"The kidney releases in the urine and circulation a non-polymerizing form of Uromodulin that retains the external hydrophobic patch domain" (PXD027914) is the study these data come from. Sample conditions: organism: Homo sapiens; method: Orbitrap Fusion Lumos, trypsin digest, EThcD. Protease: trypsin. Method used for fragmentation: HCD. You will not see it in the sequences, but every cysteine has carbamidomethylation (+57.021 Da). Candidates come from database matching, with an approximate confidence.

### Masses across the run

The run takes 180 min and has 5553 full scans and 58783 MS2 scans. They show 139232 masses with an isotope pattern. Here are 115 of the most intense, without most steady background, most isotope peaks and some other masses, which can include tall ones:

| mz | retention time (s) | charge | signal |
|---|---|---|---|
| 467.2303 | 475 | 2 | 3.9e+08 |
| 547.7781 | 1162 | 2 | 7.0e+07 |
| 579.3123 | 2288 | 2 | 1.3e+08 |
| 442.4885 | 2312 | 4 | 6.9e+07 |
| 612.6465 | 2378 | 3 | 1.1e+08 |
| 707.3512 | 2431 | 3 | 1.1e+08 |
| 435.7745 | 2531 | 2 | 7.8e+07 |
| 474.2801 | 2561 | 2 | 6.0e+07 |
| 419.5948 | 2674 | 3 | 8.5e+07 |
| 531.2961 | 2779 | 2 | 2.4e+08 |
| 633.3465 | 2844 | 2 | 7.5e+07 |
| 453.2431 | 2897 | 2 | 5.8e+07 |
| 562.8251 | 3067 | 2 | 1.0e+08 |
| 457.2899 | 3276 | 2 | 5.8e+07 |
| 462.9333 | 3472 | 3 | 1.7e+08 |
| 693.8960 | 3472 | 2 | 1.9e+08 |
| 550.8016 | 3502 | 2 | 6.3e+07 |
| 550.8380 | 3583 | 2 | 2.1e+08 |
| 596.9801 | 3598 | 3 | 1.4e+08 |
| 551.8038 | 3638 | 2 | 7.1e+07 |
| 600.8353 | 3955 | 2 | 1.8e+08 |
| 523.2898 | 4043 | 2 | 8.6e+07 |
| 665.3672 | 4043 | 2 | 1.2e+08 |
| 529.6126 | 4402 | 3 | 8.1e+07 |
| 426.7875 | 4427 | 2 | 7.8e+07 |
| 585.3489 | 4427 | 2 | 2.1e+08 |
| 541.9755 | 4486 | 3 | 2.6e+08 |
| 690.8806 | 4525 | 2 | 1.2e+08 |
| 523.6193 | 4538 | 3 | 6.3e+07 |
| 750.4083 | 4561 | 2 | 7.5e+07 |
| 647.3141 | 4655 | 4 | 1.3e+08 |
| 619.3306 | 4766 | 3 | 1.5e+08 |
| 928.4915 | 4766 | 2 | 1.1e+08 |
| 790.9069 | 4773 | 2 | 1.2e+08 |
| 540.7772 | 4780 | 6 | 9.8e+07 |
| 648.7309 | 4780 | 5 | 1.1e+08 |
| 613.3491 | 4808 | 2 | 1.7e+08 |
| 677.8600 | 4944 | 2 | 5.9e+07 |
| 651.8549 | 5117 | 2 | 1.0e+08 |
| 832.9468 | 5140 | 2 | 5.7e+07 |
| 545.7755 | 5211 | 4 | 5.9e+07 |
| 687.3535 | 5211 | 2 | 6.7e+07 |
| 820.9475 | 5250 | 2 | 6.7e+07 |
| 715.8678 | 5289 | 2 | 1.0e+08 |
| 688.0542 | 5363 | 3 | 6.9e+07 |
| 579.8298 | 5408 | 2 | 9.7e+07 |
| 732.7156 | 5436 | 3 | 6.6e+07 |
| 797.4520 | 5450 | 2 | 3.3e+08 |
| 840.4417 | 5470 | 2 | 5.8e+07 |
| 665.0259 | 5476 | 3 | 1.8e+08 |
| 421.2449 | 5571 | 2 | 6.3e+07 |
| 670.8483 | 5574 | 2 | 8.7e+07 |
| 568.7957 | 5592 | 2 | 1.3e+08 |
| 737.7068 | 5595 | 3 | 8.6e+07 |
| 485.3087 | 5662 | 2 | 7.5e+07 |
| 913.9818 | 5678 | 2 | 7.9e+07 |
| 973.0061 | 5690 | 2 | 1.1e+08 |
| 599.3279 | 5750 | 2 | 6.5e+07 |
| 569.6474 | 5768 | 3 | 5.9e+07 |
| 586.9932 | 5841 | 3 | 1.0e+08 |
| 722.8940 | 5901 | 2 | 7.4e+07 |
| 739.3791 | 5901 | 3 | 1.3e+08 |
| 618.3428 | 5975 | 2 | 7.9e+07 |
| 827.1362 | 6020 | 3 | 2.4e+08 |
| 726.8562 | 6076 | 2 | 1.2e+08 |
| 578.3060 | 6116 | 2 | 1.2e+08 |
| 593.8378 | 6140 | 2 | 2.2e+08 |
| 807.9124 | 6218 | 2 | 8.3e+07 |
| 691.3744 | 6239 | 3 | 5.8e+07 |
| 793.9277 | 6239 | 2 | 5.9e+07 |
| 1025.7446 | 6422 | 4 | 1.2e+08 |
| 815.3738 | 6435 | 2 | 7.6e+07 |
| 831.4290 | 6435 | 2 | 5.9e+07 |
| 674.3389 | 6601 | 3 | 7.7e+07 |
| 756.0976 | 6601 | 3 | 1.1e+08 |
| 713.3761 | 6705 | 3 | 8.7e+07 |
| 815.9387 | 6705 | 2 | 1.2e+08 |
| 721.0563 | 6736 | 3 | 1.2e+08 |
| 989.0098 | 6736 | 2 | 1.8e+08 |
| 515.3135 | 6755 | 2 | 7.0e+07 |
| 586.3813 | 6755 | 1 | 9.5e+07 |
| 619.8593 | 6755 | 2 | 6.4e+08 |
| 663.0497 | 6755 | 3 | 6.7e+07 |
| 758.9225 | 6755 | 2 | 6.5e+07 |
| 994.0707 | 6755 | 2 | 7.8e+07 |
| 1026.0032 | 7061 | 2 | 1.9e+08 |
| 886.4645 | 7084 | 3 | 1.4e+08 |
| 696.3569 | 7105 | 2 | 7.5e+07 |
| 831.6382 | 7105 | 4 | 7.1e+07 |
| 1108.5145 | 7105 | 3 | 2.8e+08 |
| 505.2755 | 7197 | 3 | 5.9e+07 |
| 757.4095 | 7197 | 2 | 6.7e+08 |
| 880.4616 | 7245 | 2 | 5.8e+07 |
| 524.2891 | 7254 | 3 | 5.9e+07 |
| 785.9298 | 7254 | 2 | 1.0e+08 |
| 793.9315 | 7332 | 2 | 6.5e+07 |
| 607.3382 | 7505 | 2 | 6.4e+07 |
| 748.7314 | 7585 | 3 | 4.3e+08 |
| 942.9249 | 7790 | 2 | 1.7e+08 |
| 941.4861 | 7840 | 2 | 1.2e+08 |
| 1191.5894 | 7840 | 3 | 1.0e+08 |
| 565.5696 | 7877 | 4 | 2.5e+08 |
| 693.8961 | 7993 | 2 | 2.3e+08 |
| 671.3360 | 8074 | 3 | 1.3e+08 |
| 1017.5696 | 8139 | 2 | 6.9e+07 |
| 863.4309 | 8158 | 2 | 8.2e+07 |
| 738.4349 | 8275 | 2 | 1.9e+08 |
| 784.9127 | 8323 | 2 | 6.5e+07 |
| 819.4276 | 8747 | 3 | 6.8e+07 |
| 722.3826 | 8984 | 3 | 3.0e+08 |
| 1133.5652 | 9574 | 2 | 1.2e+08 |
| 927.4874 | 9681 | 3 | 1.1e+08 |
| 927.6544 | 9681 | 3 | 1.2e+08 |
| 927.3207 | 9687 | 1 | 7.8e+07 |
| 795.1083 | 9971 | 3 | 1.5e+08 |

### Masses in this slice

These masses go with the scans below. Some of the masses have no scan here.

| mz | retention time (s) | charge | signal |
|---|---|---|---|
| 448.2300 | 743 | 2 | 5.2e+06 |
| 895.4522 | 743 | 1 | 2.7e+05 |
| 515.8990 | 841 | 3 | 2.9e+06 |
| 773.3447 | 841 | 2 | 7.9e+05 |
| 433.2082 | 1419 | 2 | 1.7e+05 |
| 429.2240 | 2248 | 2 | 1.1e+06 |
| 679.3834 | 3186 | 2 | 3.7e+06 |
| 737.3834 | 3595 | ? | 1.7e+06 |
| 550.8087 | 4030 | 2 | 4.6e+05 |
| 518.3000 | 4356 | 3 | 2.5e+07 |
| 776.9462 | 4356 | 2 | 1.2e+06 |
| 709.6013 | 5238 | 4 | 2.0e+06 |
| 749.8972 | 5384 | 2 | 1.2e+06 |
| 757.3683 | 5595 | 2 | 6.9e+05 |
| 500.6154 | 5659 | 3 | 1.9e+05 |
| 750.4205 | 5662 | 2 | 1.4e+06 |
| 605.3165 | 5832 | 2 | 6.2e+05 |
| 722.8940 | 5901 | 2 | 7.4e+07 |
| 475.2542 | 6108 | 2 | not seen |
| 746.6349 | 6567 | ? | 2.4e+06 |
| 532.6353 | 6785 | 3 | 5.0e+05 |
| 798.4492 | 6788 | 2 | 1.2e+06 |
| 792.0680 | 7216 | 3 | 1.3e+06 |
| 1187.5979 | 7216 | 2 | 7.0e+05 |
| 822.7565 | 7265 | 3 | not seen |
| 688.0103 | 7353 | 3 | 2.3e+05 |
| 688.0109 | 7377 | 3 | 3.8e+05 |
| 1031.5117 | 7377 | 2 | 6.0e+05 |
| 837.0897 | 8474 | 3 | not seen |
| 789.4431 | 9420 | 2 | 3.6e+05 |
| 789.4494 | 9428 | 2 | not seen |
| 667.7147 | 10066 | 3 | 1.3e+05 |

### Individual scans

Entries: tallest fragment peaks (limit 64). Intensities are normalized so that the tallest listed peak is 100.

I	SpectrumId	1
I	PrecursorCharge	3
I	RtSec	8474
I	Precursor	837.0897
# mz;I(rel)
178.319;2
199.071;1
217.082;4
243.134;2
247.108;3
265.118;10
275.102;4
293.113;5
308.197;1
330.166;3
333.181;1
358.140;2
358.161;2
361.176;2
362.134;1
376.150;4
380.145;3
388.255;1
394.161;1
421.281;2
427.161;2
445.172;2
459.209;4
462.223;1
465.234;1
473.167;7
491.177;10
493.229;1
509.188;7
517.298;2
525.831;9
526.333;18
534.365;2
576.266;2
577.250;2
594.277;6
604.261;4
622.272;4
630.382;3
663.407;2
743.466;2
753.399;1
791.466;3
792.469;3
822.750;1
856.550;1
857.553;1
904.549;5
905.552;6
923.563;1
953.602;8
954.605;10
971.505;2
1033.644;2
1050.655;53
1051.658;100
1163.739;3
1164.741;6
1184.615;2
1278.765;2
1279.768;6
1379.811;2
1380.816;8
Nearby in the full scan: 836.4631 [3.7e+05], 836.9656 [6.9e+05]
Labelled peaks: [(753.399, "y6"), (971.505, "y8"), (1184.615, "y10")]
Match: (carb)-HVNTSSDSEVLLNVFAHELAQR
Match confidence: 30%

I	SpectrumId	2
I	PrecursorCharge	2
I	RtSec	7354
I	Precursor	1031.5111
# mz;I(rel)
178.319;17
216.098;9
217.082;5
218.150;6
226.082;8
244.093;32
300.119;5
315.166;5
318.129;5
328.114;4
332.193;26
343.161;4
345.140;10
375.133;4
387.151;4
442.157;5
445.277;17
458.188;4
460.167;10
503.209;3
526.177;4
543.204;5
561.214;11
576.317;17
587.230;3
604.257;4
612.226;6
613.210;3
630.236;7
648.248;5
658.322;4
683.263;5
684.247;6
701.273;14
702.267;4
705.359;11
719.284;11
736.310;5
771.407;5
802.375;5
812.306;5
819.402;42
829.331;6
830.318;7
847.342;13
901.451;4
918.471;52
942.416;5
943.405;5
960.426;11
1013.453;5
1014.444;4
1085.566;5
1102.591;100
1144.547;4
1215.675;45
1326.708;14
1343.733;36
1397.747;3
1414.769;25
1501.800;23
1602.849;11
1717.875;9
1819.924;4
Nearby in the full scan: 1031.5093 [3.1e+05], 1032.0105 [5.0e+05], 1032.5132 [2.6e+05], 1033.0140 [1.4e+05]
Labelled peaks: [(218.150, "y2"), (332.193, "y3"), (445.277, "y4"), (576.317, "y5"), (705.359, "y6"), (819.402, "y7"), (918.471, "y8"), (1102.591, "y10"), (1215.675, "y11"), (1343.733, "y12"), (1414.769, "y13"), (1501.800, "y14"), (1602.849, "y15"), (1717.875, "y16"), (244.093, "b2"), (345.140, "b3"), (460.167, "b4"), (561.214, "b5"), (648.248, "b6"), (719.284, "b7"), (847.342, "b8"), (960.426, "b9"), (1144.547, "b11"), (315.166, "y3-17"), (802.375, "y7-17"), (901.451, "y8-17"), (1085.566, "y10-17"), (1326.708, "y12-17"), (1397.747, "y13-17"), (226.082, "b2-18"), (328.114, "b3-17"), (442.157, "b4-18"), (543.204, "b5-18"), (630.236, "b6-18"), (701.273, "b7-18"), (829.331, "b8-18"), (830.318, "b8-17"), (942.416, "b9-18"), (943.405, "b9-17"), (1013.453, "b10-18"), (1014.444, "b10-17"), (216.098, "a2"), (217.082, "internal TD"), (300.119, "internal TDT-18"), (318.129, "internal TDT"), (343.161, "internal VNE"), (375.133, "internal NEM")]
Match: NETDTSAQIAIVNEMINAK
Match confidence: 99%

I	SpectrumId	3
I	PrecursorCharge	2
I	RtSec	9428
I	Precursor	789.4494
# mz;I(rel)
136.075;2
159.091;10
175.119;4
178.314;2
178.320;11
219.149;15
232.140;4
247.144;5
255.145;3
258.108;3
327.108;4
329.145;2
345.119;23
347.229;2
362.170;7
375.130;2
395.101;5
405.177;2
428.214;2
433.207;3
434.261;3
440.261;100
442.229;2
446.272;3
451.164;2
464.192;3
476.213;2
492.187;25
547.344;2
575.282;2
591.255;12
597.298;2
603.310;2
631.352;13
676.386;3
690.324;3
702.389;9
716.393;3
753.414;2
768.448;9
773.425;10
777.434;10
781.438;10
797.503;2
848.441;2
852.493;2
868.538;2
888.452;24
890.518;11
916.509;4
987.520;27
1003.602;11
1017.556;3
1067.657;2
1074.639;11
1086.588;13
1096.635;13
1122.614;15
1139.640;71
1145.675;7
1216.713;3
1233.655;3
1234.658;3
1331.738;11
Labelled peaks: [(347.229, "y3"), (434.261, "y4"), (547.344, "y5"), (676.386, "y6"), (777.434, "y7"), (890.518, "y8"), (1003.602, "y9"), (1074.639, "y10"), (1145.675, "y11"), (1216.713, "y12"), (1331.738, "y13"), (247.144, "b2"), (362.170, "b3"), (433.207, "b4"), (575.282, "b6"), (219.149, "a2")]
Match: FVDAAALLTELSTVK
Match confidence: 90%

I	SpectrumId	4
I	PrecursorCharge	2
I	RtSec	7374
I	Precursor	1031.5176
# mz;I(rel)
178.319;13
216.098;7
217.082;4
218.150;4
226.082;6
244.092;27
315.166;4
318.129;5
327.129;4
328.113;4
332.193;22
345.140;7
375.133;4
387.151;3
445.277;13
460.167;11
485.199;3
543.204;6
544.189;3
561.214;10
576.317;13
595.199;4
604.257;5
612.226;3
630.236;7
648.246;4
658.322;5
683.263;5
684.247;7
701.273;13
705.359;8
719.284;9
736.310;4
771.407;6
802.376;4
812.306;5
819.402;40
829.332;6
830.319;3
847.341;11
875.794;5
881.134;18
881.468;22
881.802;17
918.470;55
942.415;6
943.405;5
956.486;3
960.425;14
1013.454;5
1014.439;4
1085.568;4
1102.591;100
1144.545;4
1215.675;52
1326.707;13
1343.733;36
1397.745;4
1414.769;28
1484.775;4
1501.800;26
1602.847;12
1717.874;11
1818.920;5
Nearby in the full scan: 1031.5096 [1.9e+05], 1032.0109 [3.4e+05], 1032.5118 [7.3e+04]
Same precursor as scan 2 and at about the same time. Recurring here: scan 2's y8, y10, y11, y12, y13, y14, y15 and y16.
Labelled peaks: [(218.150, "y2"), (332.193, "y3"), (445.277, "y4"), (576.317, "y5"), (705.359, "y6"), (819.402, "y7"), (918.470, "y8"), (1102.591, "y10"), (1215.675, "y11"), (1343.733, "y12"), (1414.769, "y13"), (1501.800, "y14"), (1602.847, "y15"), (1717.874, "y16"), (1818.920, "y17"), (244.092, "b2"), (345.140, "b3"), (460.167, "b4"), (561.214, "b5"), (648.246, "b6"), (719.284, "b7"), (847.341, "b8"), (960.425, "b9"), (1144.545, "b11"), (315.166, "y3-17"), (802.376, "y7-17"), (1085.568, "y10-17"), (1326.707, "y12-17"), (1397.745, "y13-17"), (1484.775, "y14-17"), (226.082, "b2-18"), (327.129, "b3-18"), (328.113, "b3-17"), (543.204, "b5-18"), (544.189, "b5-17"), (630.236, "b6-18"), (701.273, "b7-18"), (829.332, "b8-18"), (830.319, "b8-17"), (942.415, "b9-18"), (943.405, "b9-17"), (1013.454, "b10-18"), (1014.439, "b10-17"), (216.098, "a2"), (217.082, "internal TD"), (318.129, "internal TDT"), (375.133, "internal NEM")]
Match: NETDTSAQIAIVNEMINAK
Match confidence: 90%

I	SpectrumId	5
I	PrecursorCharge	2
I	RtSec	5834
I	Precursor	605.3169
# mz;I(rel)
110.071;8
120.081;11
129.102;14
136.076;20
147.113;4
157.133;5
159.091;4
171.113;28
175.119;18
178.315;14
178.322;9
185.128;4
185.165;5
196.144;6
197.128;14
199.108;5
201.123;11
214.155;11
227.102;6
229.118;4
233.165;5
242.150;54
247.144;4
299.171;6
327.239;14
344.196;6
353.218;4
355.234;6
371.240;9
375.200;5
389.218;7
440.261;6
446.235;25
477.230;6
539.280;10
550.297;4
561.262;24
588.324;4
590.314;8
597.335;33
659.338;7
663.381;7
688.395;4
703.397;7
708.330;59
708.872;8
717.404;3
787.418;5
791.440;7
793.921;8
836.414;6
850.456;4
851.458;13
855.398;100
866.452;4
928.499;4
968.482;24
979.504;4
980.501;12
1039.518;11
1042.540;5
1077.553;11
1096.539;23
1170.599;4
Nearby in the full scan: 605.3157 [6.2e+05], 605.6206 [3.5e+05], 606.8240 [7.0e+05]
Labelled peaks: [(175.119, "y1"), (375.200, "y3"), (446.235, "y4"), (561.262, "y5"), (708.330, "y6"), (855.398, "y7"), (968.482, "y8"), (1039.518, "y9"), (1096.539, "y10"), (171.113, "b2"), (242.150, "b3"), (355.234, "b4"), (214.155, "a3"), (327.239, "a4"), (157.133, "internal AL-28"), (185.128, "internal AL"), (389.218, "internal GALF"), (120.081, "imm(F)")]
Match: LGALFFDAAER
Match confidence: 99%

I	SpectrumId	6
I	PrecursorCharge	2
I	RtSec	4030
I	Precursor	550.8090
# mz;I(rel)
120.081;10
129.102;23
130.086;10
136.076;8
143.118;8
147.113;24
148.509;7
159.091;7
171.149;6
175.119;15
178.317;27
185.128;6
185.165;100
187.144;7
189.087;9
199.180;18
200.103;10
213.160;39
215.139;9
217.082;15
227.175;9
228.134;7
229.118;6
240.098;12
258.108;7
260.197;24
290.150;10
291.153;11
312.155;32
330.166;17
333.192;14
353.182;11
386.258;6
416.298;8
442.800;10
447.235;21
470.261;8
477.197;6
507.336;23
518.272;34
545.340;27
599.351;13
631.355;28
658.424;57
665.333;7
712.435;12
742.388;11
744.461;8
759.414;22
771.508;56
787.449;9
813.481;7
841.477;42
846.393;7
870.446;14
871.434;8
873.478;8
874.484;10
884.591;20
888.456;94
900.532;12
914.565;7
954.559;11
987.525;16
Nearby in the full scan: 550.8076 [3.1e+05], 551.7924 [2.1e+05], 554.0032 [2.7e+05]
Labelled peaks: [(147.113, "y1"), (333.192, "y2"), (447.235, "y3"), (518.272, "y4"), (631.355, "y5"), (759.414, "y6"), (888.456, "y7"), (987.525, "y8"), (213.160, "b2"), (470.261, "b4"), (129.102, "y1-18"), (130.086, "y1-17"), (742.388, "y6-17"), (870.446, "y7-18"), (871.434, "y7-17"), (185.165, "a2"), (159.091, "imm(W)")]
Match: LVEQLANWK
Match confidence: 99%

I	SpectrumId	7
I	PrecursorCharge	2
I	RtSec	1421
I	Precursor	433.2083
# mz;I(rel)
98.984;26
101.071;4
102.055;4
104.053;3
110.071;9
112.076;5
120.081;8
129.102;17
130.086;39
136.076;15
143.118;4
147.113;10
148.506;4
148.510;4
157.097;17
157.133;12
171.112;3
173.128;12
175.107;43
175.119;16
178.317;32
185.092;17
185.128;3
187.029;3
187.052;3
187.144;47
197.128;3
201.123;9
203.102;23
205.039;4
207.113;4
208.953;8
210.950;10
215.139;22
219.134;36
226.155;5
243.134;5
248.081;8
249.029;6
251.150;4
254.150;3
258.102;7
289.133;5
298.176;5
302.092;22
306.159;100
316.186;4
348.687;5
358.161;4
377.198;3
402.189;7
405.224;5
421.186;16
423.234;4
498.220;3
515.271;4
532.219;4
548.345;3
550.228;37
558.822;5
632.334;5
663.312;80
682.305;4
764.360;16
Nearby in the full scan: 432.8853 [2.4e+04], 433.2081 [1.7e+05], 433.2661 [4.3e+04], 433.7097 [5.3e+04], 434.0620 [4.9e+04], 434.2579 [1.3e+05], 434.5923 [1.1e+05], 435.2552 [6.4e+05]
Labelled peaks: [(175.119, "y1"), (306.159, "y2"), (421.186, "y3"), (550.228, "y4"), (663.312, "y5"), (764.360, "y6"), (203.102, "b2"), (316.186, "b3"), (289.133, "y2-17"), (532.219, "y4-18"), (185.092, "b2-18"), (298.176, "b3-18"), (175.107, "a2"), (187.144, "internal TL-28"), (197.128, "internal TL-18"), (215.139, "internal TL"), (243.134, "internal LE"), (358.161, "internal LED"), (102.055, "imm(E)"), (104.053, "imm(M)")]
Match: TTLEDMR
Match confidence: 99%

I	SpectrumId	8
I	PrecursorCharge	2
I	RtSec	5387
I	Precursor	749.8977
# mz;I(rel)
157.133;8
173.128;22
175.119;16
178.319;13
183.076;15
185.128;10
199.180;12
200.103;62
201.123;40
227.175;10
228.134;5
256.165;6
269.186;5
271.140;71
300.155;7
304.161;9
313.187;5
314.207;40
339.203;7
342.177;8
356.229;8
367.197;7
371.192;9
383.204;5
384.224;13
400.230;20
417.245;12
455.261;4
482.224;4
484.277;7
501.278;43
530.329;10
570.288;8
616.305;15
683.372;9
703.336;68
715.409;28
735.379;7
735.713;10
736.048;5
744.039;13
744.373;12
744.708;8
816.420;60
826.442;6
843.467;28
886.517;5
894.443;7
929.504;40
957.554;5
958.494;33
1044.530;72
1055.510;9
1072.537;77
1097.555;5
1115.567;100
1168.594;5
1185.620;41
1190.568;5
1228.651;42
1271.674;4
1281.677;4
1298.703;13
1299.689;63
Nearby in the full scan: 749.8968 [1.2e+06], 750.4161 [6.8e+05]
Labelled peaks: [(175.119, "y1"), (400.230, "y3"), (501.278, "y4"), (616.305, "y5"), (703.336, "y6"), (816.420, "y7"), (929.504, "y8"), (1044.530, "y9"), (1115.567, "y10"), (1228.651, "y11"), (1299.689, "y12"), (200.103, "b2"), (271.140, "b3"), (384.224, "b4"), (455.261, "b5"), (570.288, "b6"), (683.372, "b7"), (383.204, "y3-17"), (1097.555, "y10-18"), (1281.677, "y12-18"), (183.076, "b2-17"), (367.197, "b4-17"), (356.229, "a4"), (157.133, "internal AL-28"), (185.128, "internal AL"), (199.180, "internal LL-28"), (227.175, "internal LL"), (256.165, "internal ALA"), (300.155, "internal LAD"), (313.187, "internal QAL"), (371.192, "internal ALAD")]
Match: AQALADLLSDTPQR
Match confidence: 99%
Further peaks fit a co-eluting peptide: SLLLNDQGQLLER [z=2] - b2 201.123, y2 304.161, b3 314.207, y3 417.245, y4 530.329, y6 715.409, y7 843.467, y8 958.494, y9 1072.537, y10 1185.620, y11 1298.703

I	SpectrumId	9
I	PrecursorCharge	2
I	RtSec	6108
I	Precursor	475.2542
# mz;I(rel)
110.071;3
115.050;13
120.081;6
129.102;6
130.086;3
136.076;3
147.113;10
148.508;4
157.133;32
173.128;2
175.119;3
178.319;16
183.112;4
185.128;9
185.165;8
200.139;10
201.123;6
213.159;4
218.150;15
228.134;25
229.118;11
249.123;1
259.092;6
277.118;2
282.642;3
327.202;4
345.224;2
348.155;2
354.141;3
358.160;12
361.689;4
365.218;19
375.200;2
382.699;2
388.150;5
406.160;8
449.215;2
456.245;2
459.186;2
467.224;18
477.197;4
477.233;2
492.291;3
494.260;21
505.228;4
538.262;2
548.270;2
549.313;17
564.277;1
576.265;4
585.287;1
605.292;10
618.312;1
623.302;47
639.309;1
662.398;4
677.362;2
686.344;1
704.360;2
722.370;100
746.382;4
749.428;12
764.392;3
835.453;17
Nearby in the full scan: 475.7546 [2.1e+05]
Labelled peaks: [(147.113, "y1"), (365.218, "y3"), (494.260, "y4"), (722.370, "y6"), (361.689, "y6^2"), (835.453, "y7"), (228.134, "b2"), (456.245, "b4"), (585.287, "b5"), (129.102, "y1-18"), (130.086, "y1-17"), (477.233, "y4-17"), (704.360, "y6-18"), (200.139, "a2"), (201.123, "internal LD-28"), (229.118, "internal LD"), (348.155, "internal EAF"), (358.160, "internal LDE"), (120.081, "imm(F)")]
Match: NLLDEAFK
Match confidence: 80%
Other candidates: NLLDEFAK (prob. 15%)
Further peaks fit a co-eluting peptide: HTDLPISIGFGIR [z=3] - y1 175.119, y3 345.224, b3 354.141, b4 467.224, y4 492.291, y5 549.313, b5 564.277, y6 662.398, b6 677.362, y7 749.428, b7 764.392

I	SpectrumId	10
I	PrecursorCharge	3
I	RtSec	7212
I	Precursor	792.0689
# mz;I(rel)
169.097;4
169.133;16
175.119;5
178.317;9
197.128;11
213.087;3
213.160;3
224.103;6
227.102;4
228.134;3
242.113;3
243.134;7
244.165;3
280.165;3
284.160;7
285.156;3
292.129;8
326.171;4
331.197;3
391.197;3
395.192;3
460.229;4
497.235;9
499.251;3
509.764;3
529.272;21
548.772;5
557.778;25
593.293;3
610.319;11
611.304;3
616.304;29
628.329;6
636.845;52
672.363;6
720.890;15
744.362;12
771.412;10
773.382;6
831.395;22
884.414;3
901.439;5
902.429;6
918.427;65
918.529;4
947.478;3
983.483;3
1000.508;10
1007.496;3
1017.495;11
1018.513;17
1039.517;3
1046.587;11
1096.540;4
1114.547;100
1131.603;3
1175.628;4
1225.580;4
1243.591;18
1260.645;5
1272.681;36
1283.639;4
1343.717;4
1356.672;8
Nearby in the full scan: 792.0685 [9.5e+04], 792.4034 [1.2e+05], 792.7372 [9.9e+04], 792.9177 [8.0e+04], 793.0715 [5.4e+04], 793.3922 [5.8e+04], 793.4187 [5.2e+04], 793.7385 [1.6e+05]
Labelled peaks: [(175.119, "y1"), (529.272, "y4"), (616.304, "y5"), (744.362, "y6"), (831.395, "y7"), (918.427, "y8"), (1017.495, "y9"), (1114.547, "y10"), (557.778, "y10^2"), (1243.591, "y11"), (1356.672, "y12"), (628.329, "b6"), (1018.513, "b9"), (1131.603, "b10"), (1260.645, "b11"), (1096.540, "y10-18"), (548.772, "y10-18^2"), (1225.580, "y11-18"), (1007.496, "y18-17^2"), (213.087, "b2-18"), (326.171, "b3-18"), (497.235, "b5-18"), (610.319, "b6-18"), (611.304, "b6-17"), (773.382, "b7-18"), (901.439, "b8-18"), (902.429, "b8-17"), (1000.508, "b9-18"), (169.133, "internal PV-28"), (197.128, "internal PV"), (213.160, "internal VL"), (227.102, "internal EP"), (228.134, "internal LN"), (243.134, "internal LE"), (284.160, "internal PVS"), (285.156, "internal LNG"), (292.129, "internal YQ"), (391.197, "internal YQV"), (499.251, "internal PVSSQ")]
Match: ETLNGLYQVLEPVSSQSPQER
Match confidence: 99%

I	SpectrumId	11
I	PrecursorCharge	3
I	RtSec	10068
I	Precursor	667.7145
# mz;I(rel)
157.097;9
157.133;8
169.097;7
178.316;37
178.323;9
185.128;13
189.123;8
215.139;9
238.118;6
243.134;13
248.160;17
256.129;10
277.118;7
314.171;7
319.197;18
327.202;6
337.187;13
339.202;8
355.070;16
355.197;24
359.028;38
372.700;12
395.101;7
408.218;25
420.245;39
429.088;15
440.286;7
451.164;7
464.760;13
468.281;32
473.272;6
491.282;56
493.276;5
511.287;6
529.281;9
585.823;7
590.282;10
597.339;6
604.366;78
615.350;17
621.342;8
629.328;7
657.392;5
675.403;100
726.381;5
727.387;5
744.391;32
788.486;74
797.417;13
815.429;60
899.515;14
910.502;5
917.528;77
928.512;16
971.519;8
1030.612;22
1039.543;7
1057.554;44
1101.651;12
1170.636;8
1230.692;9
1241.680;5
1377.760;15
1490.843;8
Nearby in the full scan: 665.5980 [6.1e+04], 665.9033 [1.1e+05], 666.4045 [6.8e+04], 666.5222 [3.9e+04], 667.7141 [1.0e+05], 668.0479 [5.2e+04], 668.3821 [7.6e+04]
Labelled peaks: [(248.160, "y2"), (319.197, "y3"), (420.245, "y4"), (491.282, "y5"), (604.366, "y6"), (675.403, "y7"), (788.486, "y8"), (917.528, "y9"), (1030.612, "y10"), (1101.651, "y11"), (1230.692, "y12"), (1377.760, "y13"), (1490.843, "y14"), (157.097, "b2"), (511.287, "b6"), (971.519, "b10"), (473.272, "y5-18"), (657.392, "y7-18"), (899.515, "y9-18"), (493.276, "b6-18"), (157.133, "internal AL-28"), (169.097, "internal PA"), (185.128, "internal AL"), (215.139, "internal LE-28"), (238.118, "internal PAS-18"), (243.134, "internal LE"), (256.129, "internal PAS"), (277.118, "internal FE"), (314.171, "internal EAL"), (355.197, "internal VPAS"), (468.281, "internal PASVI"), (615.350, "internal PASVIF")]
Match: GVPASVIFEALELALATATK
Match confidence: 85%
Other candidates: AVPGSVIFEALELALATATK (prob. 15%)

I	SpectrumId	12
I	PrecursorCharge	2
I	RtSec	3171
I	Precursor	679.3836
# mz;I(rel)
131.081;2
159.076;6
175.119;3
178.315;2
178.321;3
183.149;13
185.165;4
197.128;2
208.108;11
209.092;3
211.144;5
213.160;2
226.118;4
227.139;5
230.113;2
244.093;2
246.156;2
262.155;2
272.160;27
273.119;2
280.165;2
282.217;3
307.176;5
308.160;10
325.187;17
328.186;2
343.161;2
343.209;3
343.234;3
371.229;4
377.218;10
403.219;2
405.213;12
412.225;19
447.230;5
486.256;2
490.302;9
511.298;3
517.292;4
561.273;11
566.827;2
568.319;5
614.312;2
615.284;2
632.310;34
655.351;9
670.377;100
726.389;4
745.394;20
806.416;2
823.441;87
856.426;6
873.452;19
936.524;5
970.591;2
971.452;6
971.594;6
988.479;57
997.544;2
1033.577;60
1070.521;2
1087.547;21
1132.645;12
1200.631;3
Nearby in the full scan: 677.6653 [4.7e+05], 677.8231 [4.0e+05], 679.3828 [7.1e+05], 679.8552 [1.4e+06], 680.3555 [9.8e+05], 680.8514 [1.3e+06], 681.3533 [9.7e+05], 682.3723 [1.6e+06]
Labelled peaks: [(175.119, "y1"), (246.156, "y2"), (343.209, "y3"), (511.298, "y5"), (568.319, "y6"), (655.351, "y7"), (726.389, "y8"), (823.441, "y9"), (412.225, "y9^2"), (936.524, "y10"), (1033.577, "y11"), (517.292, "y11^2"), (1132.645, "y12"), (566.827, "y12^2"), (226.118, "b2"), (325.187, "b3"), (806.416, "y9-17"), (403.219, "y9-18^2"), (208.108, "b2-18"), (209.092, "b2-17"), (307.176, "b3-18"), (308.160, "b3-17"), (405.213, "b4-17"), (997.544, "b11-18"), (670.377, "prec-18^2"), (183.149, "internal PL-28"), (197.128, "internal PV"), (211.144, "internal PL")]
Match: QPVPLPASGPAPAR
Match confidence: 99%
Further peaks fit a co-eluting peptide: SALVDQLANSNAR [z=2] - b2 159.076, b3 272.160, b4 371.229, y4 447.230, b5 486.256, y5 561.273, b6 614.312, y6 632.310, y7 745.394, y8 873.452, y9 988.479, y10 1087.547, y11 1200.631

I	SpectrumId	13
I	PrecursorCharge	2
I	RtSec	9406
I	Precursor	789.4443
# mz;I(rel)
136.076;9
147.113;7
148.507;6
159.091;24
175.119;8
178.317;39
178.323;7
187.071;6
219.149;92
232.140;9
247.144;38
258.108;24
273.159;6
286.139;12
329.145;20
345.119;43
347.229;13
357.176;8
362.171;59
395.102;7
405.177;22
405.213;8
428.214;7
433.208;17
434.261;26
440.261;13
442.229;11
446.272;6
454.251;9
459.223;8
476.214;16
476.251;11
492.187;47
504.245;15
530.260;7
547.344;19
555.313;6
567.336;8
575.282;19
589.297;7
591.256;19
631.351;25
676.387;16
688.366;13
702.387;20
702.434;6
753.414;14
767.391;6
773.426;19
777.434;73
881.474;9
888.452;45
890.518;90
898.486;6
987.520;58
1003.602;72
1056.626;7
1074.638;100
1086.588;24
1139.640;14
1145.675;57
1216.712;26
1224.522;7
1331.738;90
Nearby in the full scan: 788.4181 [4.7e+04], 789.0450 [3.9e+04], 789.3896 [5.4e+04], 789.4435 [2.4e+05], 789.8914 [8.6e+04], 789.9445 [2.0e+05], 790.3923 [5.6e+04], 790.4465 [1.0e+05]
Same precursor as scan 3 and at about the same time. The peaks in common include scan 3's y6, y7, y8, y9, y10, y11, y12 and y13.
Labelled peaks: [(147.113, "y1"), (347.229, "y3"), (434.261, "y4"), (547.344, "y5"), (676.387, "y6"), (777.434, "y7"), (890.518, "y8"), (1003.602, "y9"), (1074.638, "y10"), (1145.675, "y11"), (1216.712, "y12"), (1331.738, "y13"), (247.144, "b2"), (362.171, "b3"), (433.208, "b4"), (504.245, "b5"), (575.282, "b6"), (688.366, "b7"), (1056.626, "y10-18"), (219.149, "a2"), (405.213, "a4"), (476.251, "a5"), (187.071, "internal DA"), (258.108, "internal DAA"), (286.139, "internal VDA"), (329.145, "internal DAAA"), (357.176, "internal VDAA")]
Match: FVDAAALLTELSTVK
Match confidence: 99%

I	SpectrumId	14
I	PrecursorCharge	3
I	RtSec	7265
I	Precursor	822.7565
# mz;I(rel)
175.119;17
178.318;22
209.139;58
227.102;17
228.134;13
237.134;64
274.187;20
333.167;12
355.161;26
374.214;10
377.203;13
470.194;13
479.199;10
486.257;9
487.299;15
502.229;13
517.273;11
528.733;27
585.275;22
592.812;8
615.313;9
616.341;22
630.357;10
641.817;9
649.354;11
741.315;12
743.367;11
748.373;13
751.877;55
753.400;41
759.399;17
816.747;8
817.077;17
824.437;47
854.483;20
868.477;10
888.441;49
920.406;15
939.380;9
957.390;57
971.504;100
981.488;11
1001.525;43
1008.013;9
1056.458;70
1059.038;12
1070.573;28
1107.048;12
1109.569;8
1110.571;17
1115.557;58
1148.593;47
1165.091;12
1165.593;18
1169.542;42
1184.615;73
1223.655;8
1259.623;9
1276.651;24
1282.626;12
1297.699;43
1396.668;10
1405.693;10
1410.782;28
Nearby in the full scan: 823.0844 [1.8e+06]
Labelled peaks: [(175.119, "y1"), (374.214, "y3"), (487.299, "y4"), (616.341, "y5"), (753.400, "y6"), (377.203, "y6^2"), (824.437, "y7"), (971.504, "y8"), (486.257, "y8^2"), (1070.573, "y9"), (1184.615, "y10"), (592.812, "y10^2"), (1297.699, "y11"), (649.354, "y11^2"), (1410.782, "y12"), (1008.013, "y18^2"), (1115.557, "y20^2"), (1165.091, "y21^2"), (237.134, "b2"), (741.315, "b7"), (957.390, "b9"), (479.199, "b9^2"), (1056.458, "b10"), (528.733, "b10^2"), (1169.542, "b11"), (585.275, "b11^2"), (1282.626, "b12"), (641.817, "b12^2"), (1396.668, "b13"), (748.373, "b14^2"), (1107.048, "y20-17^2"), (333.167, "b3-18"), (939.380, "b9-18"), (470.194, "b9-18^2"), (209.139, "a2"), (816.747, "prec-18^3"), (817.077, "prec-17^3"), (228.134, "internal LN"), (1165.593, "y21^2 iso1")]
Match: HVNTSSDSEVLLNVFAHELAQR
Match confidence: 90%
Further peaks fit a co-eluting peptide: AAPEQFIEELQDVR [z=2] - y2 274.187, y4 517.273, y5 630.357, y6 759.399, y7 888.441, y8 1001.525, y9 1148.593, y10 1276.651, y11 1405.693

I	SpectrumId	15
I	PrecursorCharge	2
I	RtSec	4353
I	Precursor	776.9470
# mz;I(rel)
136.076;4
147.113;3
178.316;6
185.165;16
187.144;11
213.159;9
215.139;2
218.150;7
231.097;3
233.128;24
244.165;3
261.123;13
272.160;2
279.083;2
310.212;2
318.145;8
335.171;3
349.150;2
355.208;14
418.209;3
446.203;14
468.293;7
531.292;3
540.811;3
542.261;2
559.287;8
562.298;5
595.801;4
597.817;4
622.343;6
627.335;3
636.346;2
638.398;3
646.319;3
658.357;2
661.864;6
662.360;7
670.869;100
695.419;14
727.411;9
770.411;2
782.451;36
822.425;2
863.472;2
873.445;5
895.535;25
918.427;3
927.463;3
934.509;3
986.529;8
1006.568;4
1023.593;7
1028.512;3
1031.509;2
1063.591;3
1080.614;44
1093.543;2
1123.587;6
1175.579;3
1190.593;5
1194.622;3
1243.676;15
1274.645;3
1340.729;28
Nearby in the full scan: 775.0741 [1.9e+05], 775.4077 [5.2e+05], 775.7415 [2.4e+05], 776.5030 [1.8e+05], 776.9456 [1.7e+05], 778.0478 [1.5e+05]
Labelled peaks: [(147.113, "y1"), (218.150, "y2"), (355.208, "y3"), (468.293, "y4"), (638.398, "y6"), (695.419, "y7"), (782.451, "y8"), (895.535, "y9"), (1023.593, "y10"), (1080.614, "y11"), (540.811, "y11^2"), (1243.676, "y12"), (622.343, "y12^2"), (1340.729, "y13"), (670.869, "y13^2"), (727.411, "y14^2"), (213.159, "b2"), (310.212, "b3"), (658.357, "b6"), (1006.568, "y10-17"), (1063.591, "y11-17"), (661.864, "y13-18^2"), (662.360, "y13-17^2"), (185.165, "a2"), (233.128, "internal PY-28"), (261.123, "internal PY"), (318.145, "internal PYG"), (349.150, "internal YGQ"), (446.203, "internal PYGQ"), (559.287, "internal PYGQL"), (646.319, "internal PYGQLS"), (136.076, "imm(Y)")]
Match: VLPYGQLSGGIIHAK
Match confidence: 99%

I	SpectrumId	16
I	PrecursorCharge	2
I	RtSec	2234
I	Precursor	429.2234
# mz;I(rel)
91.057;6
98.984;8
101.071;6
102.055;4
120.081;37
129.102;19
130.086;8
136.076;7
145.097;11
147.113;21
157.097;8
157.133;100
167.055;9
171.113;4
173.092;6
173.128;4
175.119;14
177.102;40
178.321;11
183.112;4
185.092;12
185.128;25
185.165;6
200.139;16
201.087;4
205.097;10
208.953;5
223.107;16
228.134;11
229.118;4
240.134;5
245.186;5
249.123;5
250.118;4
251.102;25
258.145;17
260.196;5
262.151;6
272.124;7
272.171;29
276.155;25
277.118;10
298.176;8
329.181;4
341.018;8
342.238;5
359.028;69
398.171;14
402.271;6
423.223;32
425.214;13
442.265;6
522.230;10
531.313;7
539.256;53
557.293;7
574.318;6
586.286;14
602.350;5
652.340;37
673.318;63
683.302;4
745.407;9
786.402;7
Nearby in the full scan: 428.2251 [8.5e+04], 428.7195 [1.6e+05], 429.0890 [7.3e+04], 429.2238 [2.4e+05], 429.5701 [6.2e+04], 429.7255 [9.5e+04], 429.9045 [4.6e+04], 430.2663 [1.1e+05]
Labelled peaks: [(147.113, "y1"), (276.155, "y2"), (423.223, "y3"), (586.286, "y4"), (673.318, "y5"), (786.402, "y6"), (185.128, "b2"), (129.102, "y1-18"), (130.086, "y1-17"), (258.145, "y2-18"), (157.133, "a2"), (398.171, "internal SYF"), (102.055, "imm(E)"), (120.081, "imm(F)"), (136.076, "imm(Y)")]
Match: ALSYFEK
Match confidence: 99%

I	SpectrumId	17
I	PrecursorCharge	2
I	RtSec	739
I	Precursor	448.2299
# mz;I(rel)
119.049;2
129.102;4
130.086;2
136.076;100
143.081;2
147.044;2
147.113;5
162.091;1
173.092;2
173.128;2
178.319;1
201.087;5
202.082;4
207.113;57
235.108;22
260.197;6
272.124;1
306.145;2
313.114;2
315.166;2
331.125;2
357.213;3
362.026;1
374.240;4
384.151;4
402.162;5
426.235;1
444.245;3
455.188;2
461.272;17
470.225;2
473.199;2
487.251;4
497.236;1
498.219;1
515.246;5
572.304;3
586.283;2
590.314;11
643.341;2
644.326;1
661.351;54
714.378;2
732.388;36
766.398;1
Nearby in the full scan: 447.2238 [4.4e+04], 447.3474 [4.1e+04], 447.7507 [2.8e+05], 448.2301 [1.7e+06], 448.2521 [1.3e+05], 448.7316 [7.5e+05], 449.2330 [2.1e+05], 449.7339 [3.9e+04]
Labelled peaks: [(147.113, "y1"), (260.197, "y2"), (374.240, "y3"), (461.272, "y4"), (590.314, "y5"), (661.351, "y6"), (732.388, "y7"), (235.108, "b2"), (306.145, "b3"), (129.102, "y1-18"), (130.086, "y1-17"), (357.213, "y3-17"), (444.245, "y4-17"), (572.304, "y5-18"), (643.341, "y6-18"), (644.326, "y6-17"), (714.378, "y7-18"), (207.113, "a2"), (143.081, "internal AA"), (173.092, "internal AE-28"), (201.087, "internal AE"), (202.082, "internal SN"), (272.124, "internal AAE"), (313.114, "internal ESN-18"), (315.166, "internal SNL"), (331.125, "internal ESN"), (402.162, "internal AESN"), (136.076, "imm(Y)")]
Match: YAAESNLK
Match confidence: 99%

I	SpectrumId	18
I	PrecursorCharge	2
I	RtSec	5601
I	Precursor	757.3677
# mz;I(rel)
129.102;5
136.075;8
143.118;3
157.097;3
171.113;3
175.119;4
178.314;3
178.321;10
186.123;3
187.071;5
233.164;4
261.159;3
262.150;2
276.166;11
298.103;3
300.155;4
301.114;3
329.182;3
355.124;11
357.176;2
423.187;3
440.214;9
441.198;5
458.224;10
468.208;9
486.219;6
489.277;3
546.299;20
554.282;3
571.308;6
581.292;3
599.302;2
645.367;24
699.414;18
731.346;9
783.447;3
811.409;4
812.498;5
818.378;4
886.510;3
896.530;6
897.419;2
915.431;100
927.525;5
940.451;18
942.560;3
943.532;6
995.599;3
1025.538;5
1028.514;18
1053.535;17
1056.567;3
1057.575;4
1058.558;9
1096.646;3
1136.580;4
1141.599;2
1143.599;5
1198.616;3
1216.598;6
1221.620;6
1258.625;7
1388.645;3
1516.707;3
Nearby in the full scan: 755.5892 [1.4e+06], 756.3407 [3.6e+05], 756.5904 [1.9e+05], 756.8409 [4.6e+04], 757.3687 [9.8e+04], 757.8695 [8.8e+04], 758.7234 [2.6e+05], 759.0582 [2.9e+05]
Labelled peaks: [(175.119, "y1"), (276.166, "y2"), (731.346, "y6"), (818.378, "y7"), (915.431, "y8"), (458.224, "y8^2"), (1028.514, "y9"), (1141.599, "y10"), (571.308, "y10^2"), (1198.616, "y11"), (187.071, "b2"), (486.219, "b5"), (599.302, "b6"), (897.419, "y8-18"), (298.103, "b3-18"), (355.124, "b4-18"), (468.208, "b5-18"), (581.292, "b6-18"), (143.118, "internal GL-28"), (171.113, "internal GL"), (300.155, "internal EGL"), (357.176, "internal GEGL")]
Match: EGEGLLPSPGWDTR
Match confidence: 99%

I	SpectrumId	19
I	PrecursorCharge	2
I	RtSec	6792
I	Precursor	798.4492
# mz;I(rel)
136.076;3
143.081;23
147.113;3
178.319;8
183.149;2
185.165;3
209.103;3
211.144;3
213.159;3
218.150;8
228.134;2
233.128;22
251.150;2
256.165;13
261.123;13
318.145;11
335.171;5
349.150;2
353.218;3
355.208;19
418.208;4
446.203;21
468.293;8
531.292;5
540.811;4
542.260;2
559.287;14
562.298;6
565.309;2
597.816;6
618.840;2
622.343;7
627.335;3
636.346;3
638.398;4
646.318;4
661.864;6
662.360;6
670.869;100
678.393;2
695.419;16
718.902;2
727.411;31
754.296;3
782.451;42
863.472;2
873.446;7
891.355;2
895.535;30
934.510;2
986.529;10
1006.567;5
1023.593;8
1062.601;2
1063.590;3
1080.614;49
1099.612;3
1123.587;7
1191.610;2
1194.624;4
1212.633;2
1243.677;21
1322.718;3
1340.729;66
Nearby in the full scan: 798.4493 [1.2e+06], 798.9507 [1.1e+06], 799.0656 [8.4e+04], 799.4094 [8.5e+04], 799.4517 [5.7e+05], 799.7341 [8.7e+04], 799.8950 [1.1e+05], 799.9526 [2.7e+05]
Relative to scan 15, the neutral mass is about 43.00 Da heavier. Shared peaks include scan 15's y10, y11, y11^2, y12, y12^2, y13, y13^2 and y14^2. Shifted by that mass: that scan's b2 to 256.165, b3 to 353.218.
Labelled peaks: [(147.113, "y1"), (218.150, "y2"), (355.208, "y3"), (468.293, "y4"), (638.398, "y6"), (695.419, "y7"), (782.451, "y8"), (895.535, "y9"), (1023.593, "y10"), (1080.614, "y11"), (540.811, "y11^2"), (1243.677, "y12"), (622.343, "y12^2"), (1340.729, "y13"), (670.869, "y13^2"), (727.411, "y14^2"), (143.081, "b1"), (256.165, "b2"), (353.218, "b3"), (678.393, "y7-17"), (1006.567, "y10-17"), (1062.601, "y11-18"), (1063.590, "y11-17"), (1322.718, "y13-18"), (661.864, "y13-18^2"), (662.360, "y13-17^2"), (718.902, "y14-17^2"), (183.149, "internal LP-28"), (209.103, "internal HA"), (211.144, "internal LP"), (228.134, "internal GGI"), (233.128, "internal PY-28"), (251.150, "internal IH"), (261.123, "internal PY"), (318.145, "internal PYG"), (349.150, "internal YGQ"), (446.203, "internal PYGQ"), (559.287, "internal PYGQL"), (646.318, "internal PYGQLS"), (136.076, "imm(Y)")]
Match: (carb)-VLPYGQLSGGIIHAK
Match confidence: 85%

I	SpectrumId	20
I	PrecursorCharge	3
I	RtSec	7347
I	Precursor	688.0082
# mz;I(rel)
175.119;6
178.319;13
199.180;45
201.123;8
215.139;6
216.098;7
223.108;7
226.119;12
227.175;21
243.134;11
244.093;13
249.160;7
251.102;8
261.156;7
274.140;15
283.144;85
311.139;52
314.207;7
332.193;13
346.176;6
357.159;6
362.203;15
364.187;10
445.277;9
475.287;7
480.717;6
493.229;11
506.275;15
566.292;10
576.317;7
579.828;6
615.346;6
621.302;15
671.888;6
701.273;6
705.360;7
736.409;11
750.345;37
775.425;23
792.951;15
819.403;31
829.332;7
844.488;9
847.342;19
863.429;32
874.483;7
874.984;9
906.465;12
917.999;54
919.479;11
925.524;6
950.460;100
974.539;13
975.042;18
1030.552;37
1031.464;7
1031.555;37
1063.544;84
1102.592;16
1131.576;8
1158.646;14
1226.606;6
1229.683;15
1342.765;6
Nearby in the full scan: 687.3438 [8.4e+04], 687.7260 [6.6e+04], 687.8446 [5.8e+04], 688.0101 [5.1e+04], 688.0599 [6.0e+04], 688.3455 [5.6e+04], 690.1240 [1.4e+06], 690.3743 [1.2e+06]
The same neutral mass as scan 2, at another charge and at about the same time. Shared peaks include that scan's b2, b8, y3, y4, y5, y6, y7 and y10.
Labelled peaks: [(332.193, "y3"), (445.277, "y4"), (576.317, "y5"), (705.360, "y6"), (819.403, "y7"), (1031.555, "y9"), (1102.592, "y10"), (244.093, "b2"), (847.342, "b8"), (1031.464, "b10"), (201.123, "y2-17"), (701.273, "b7-18"), (829.332, "b8-18"), (216.098, "a2")]
Match: NETDTSAQIAIVNEMINAK
Match confidence: 99%

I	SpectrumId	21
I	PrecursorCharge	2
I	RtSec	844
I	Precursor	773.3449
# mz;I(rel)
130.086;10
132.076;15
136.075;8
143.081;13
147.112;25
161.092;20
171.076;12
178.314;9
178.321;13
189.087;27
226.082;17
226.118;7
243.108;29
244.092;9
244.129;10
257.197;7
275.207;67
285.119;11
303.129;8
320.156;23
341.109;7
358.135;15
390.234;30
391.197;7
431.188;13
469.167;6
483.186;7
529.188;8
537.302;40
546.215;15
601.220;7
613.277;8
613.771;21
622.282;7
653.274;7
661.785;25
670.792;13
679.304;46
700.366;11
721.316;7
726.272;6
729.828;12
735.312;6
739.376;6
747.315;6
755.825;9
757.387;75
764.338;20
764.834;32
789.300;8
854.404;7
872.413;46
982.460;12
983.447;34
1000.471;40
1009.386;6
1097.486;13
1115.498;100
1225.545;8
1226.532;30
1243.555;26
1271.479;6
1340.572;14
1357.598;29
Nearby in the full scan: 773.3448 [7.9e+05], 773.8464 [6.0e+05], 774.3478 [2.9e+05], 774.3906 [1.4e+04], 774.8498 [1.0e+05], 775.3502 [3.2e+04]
Labelled peaks: [(147.112, "y1"), (275.207, "y2"), (390.234, "y3"), (537.302, "y4"), (700.366, "y5"), (757.387, "y6"), (872.413, "y7"), (1000.471, "y8"), (1115.498, "y9"), (1243.555, "y10"), (622.282, "y10^2"), (1357.598, "y11"), (679.304, "y11^2"), (729.828, "y12^2"), (189.087, "b2"), (303.129, "b3"), (431.188, "b4"), (546.215, "b5"), (789.300, "b7"), (1009.386, "b9"), (1271.479, "b11"), (130.086, "y1-17"), (257.197, "y2-18"), (739.376, "y6-18"), (854.404, "y7-18"), (982.460, "y8-18"), (983.447, "y8-17"), (1097.486, "y9-18"), (1225.545, "y10-18"), (1226.532, "y10-17"), (613.277, "y10-18^2"), (613.771, "y10-17^2"), (1340.572, "y11-17"), (670.792, "y11-17^2"), (721.316, "y12-17^2"), (171.076, "b2-18"), (285.119, "b3-18"), (529.188, "b5-17"), (161.092, "a2"), (764.338, "prec-18^2"), (764.834, "prec-17^2"), (243.108, "internal NQ"), (244.092, "internal QD"), (244.129, "internal DK"), (358.135, "internal NQD"), (391.197, "internal FDK"), (483.186, "internal DGYF"), (136.075, "imm(Y)")]
Match: STNQDQDGYFDKK
Match confidence: 99%

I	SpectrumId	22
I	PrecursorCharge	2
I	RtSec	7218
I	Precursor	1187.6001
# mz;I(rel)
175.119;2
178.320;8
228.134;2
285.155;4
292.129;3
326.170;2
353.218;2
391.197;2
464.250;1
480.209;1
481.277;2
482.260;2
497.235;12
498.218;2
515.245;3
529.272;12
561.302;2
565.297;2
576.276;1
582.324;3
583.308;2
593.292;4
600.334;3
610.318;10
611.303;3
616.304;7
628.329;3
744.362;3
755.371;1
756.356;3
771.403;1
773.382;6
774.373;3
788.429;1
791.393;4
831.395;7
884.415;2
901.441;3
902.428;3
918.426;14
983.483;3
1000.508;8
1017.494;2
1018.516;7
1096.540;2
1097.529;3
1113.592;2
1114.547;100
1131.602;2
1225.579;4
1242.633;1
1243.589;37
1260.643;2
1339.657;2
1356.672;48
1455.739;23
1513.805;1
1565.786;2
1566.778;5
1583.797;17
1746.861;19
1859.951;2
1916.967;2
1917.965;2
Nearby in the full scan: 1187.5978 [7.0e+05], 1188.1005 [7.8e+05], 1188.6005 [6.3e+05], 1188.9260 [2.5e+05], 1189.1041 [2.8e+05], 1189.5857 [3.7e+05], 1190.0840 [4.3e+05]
Same neutral mass as scan 10, at another charge and at about the same time. Shared peaks include scan 10's y5, y6, y7, y8, y9, y10, y11 and y12.
Labelled peaks: [(175.119, "y1"), (529.272, "y4"), (616.304, "y5"), (744.362, "y6"), (831.395, "y7"), (918.426, "y8"), (1017.494, "y9"), (1114.547, "y10"), (1243.589, "y11"), (1356.672, "y12"), (1455.739, "y13"), (1583.797, "y14"), (1746.861, "y15"), (1859.951, "y16"), (1916.967, "y17"), (515.245, "b5"), (628.329, "b6"), (791.393, "b7"), (1018.516, "b9"), (1131.602, "b10"), (1260.643, "b11"), (1096.540, "y10-18"), (1097.529, "y10-17"), (1225.579, "y11-18"), (1339.657, "y12-17"), (1565.786, "y14-18"), (1566.778, "y14-17"), (326.170, "b3-18"), (497.235, "b5-18"), (498.218, "b5-17"), (610.318, "b6-18"), (611.303, "b6-17"), (773.382, "b7-18"), (901.441, "b8-18"), (902.428, "b8-17"), (1000.508, "b9-18"), (1113.592, "b10-18"), (1242.633, "b11-18"), (600.334, "a6"), (228.134, "internal LN"), (285.155, "internal LNG"), (292.129, "internal YQ"), (391.197, "internal YQV"), (1917.965, "y17 iso1")]
Match: ETLNGLYQVLEPVSSQSPQER
Match confidence: 99%

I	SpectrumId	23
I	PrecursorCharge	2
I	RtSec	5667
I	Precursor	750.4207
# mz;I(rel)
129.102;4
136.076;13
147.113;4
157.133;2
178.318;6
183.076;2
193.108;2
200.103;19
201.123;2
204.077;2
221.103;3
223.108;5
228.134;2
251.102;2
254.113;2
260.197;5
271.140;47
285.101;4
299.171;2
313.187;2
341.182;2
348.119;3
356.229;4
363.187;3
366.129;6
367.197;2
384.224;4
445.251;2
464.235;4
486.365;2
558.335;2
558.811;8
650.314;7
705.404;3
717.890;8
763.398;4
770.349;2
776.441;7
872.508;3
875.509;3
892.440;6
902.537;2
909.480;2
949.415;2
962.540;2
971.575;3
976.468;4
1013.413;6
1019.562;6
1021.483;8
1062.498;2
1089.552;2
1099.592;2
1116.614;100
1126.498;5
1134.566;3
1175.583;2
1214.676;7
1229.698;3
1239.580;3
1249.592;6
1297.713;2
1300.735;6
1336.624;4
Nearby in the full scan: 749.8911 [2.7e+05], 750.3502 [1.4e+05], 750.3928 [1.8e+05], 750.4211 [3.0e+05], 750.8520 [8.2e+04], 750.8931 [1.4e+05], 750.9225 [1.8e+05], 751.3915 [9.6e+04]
Labelled peaks: [(445.251, "y4"), (558.335, "y5"), (705.404, "y6"), (776.441, "y7"), (875.509, "y8"), (962.540, "y9"), (1019.562, "y10"), (1116.614, "y11"), (558.811, "y11^2"), (1229.698, "y12"), (1300.735, "y13"), (200.103, "b2"), (271.140, "b3"), (384.224, "b4"), (1099.592, "y11-17"), (183.076, "b2-17"), (254.113, "b3-17"), (367.197, "b4-17"), (356.229, "a4"), (313.187, "internal QAL"), (341.182, "internal PGSV")]
Match: AQALPGSVAFLQAAR
Match confidence: 99%
Further peaks fit a co-eluting peptide: HM(ox)GWVEAADLIIK [z=2] - y1 147.113, y2 260.197, b2 285.101, y4 486.365, y8 872.508, y9 971.575, b9 1013.413, b10 1126.498, y11 1214.676, b11 1239.580

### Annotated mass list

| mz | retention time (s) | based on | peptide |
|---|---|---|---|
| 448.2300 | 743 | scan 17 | YAAESNLK |
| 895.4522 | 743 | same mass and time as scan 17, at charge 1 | YAAESNLK |
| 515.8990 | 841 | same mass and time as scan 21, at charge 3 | STNQDQDGYFDKK |
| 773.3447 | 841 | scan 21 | STNQDQDGYFDKK |
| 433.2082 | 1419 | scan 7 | TTLEDMR |
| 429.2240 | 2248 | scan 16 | ALSYFEK |
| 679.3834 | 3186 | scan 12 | QPVPLPASGPAPAR |
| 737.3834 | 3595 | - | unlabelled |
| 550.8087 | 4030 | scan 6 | LVEQLANWK |
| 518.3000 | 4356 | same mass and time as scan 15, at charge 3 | VLPYGQLSGGIIHAK |
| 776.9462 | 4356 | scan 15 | VLPYGQLSGGIIHAK |
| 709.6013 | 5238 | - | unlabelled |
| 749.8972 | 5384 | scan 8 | AQALADLLSDTPQR |
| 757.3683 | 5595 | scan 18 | EGEGLLPSPGWDTR |
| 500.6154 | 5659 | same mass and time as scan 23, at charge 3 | AQALPGSVAFLQAAR |
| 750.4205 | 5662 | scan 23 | AQALPGSVAFLQAAR |
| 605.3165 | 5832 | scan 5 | LGALFFDAAER |
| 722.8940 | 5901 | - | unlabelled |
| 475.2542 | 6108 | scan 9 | NLLDEAFK (uncertain) |
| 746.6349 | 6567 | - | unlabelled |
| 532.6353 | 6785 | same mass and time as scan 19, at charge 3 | (carb)-VLPYGQLSGGIIHAK |
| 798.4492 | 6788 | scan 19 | (carb)-VLPYGQLSGGIIHAK |
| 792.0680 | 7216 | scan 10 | ETLNGLYQVLEPVSSQSPQER |
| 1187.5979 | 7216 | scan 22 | ETLNGLYQVLEPVSSQSPQER |
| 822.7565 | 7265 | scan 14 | HVNTSSDSEVLLNVFAHELAQR |
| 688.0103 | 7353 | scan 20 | NETDTSAQIAIVNEMINAK |
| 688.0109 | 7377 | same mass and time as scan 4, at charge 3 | NETDTSAQIAIVNEMINAK |
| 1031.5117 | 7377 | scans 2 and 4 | NETDTSAQIAIVNEMINAK |
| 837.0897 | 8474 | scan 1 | (carb)-HVNTSSDSEVLLNVFAHELAQR (only a guess) |
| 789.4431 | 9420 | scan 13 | FVDAAALLTELSTVK |
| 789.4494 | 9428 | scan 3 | FVDAAALLTELSTVK |
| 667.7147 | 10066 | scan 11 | GVPASVIFEALELALATATK |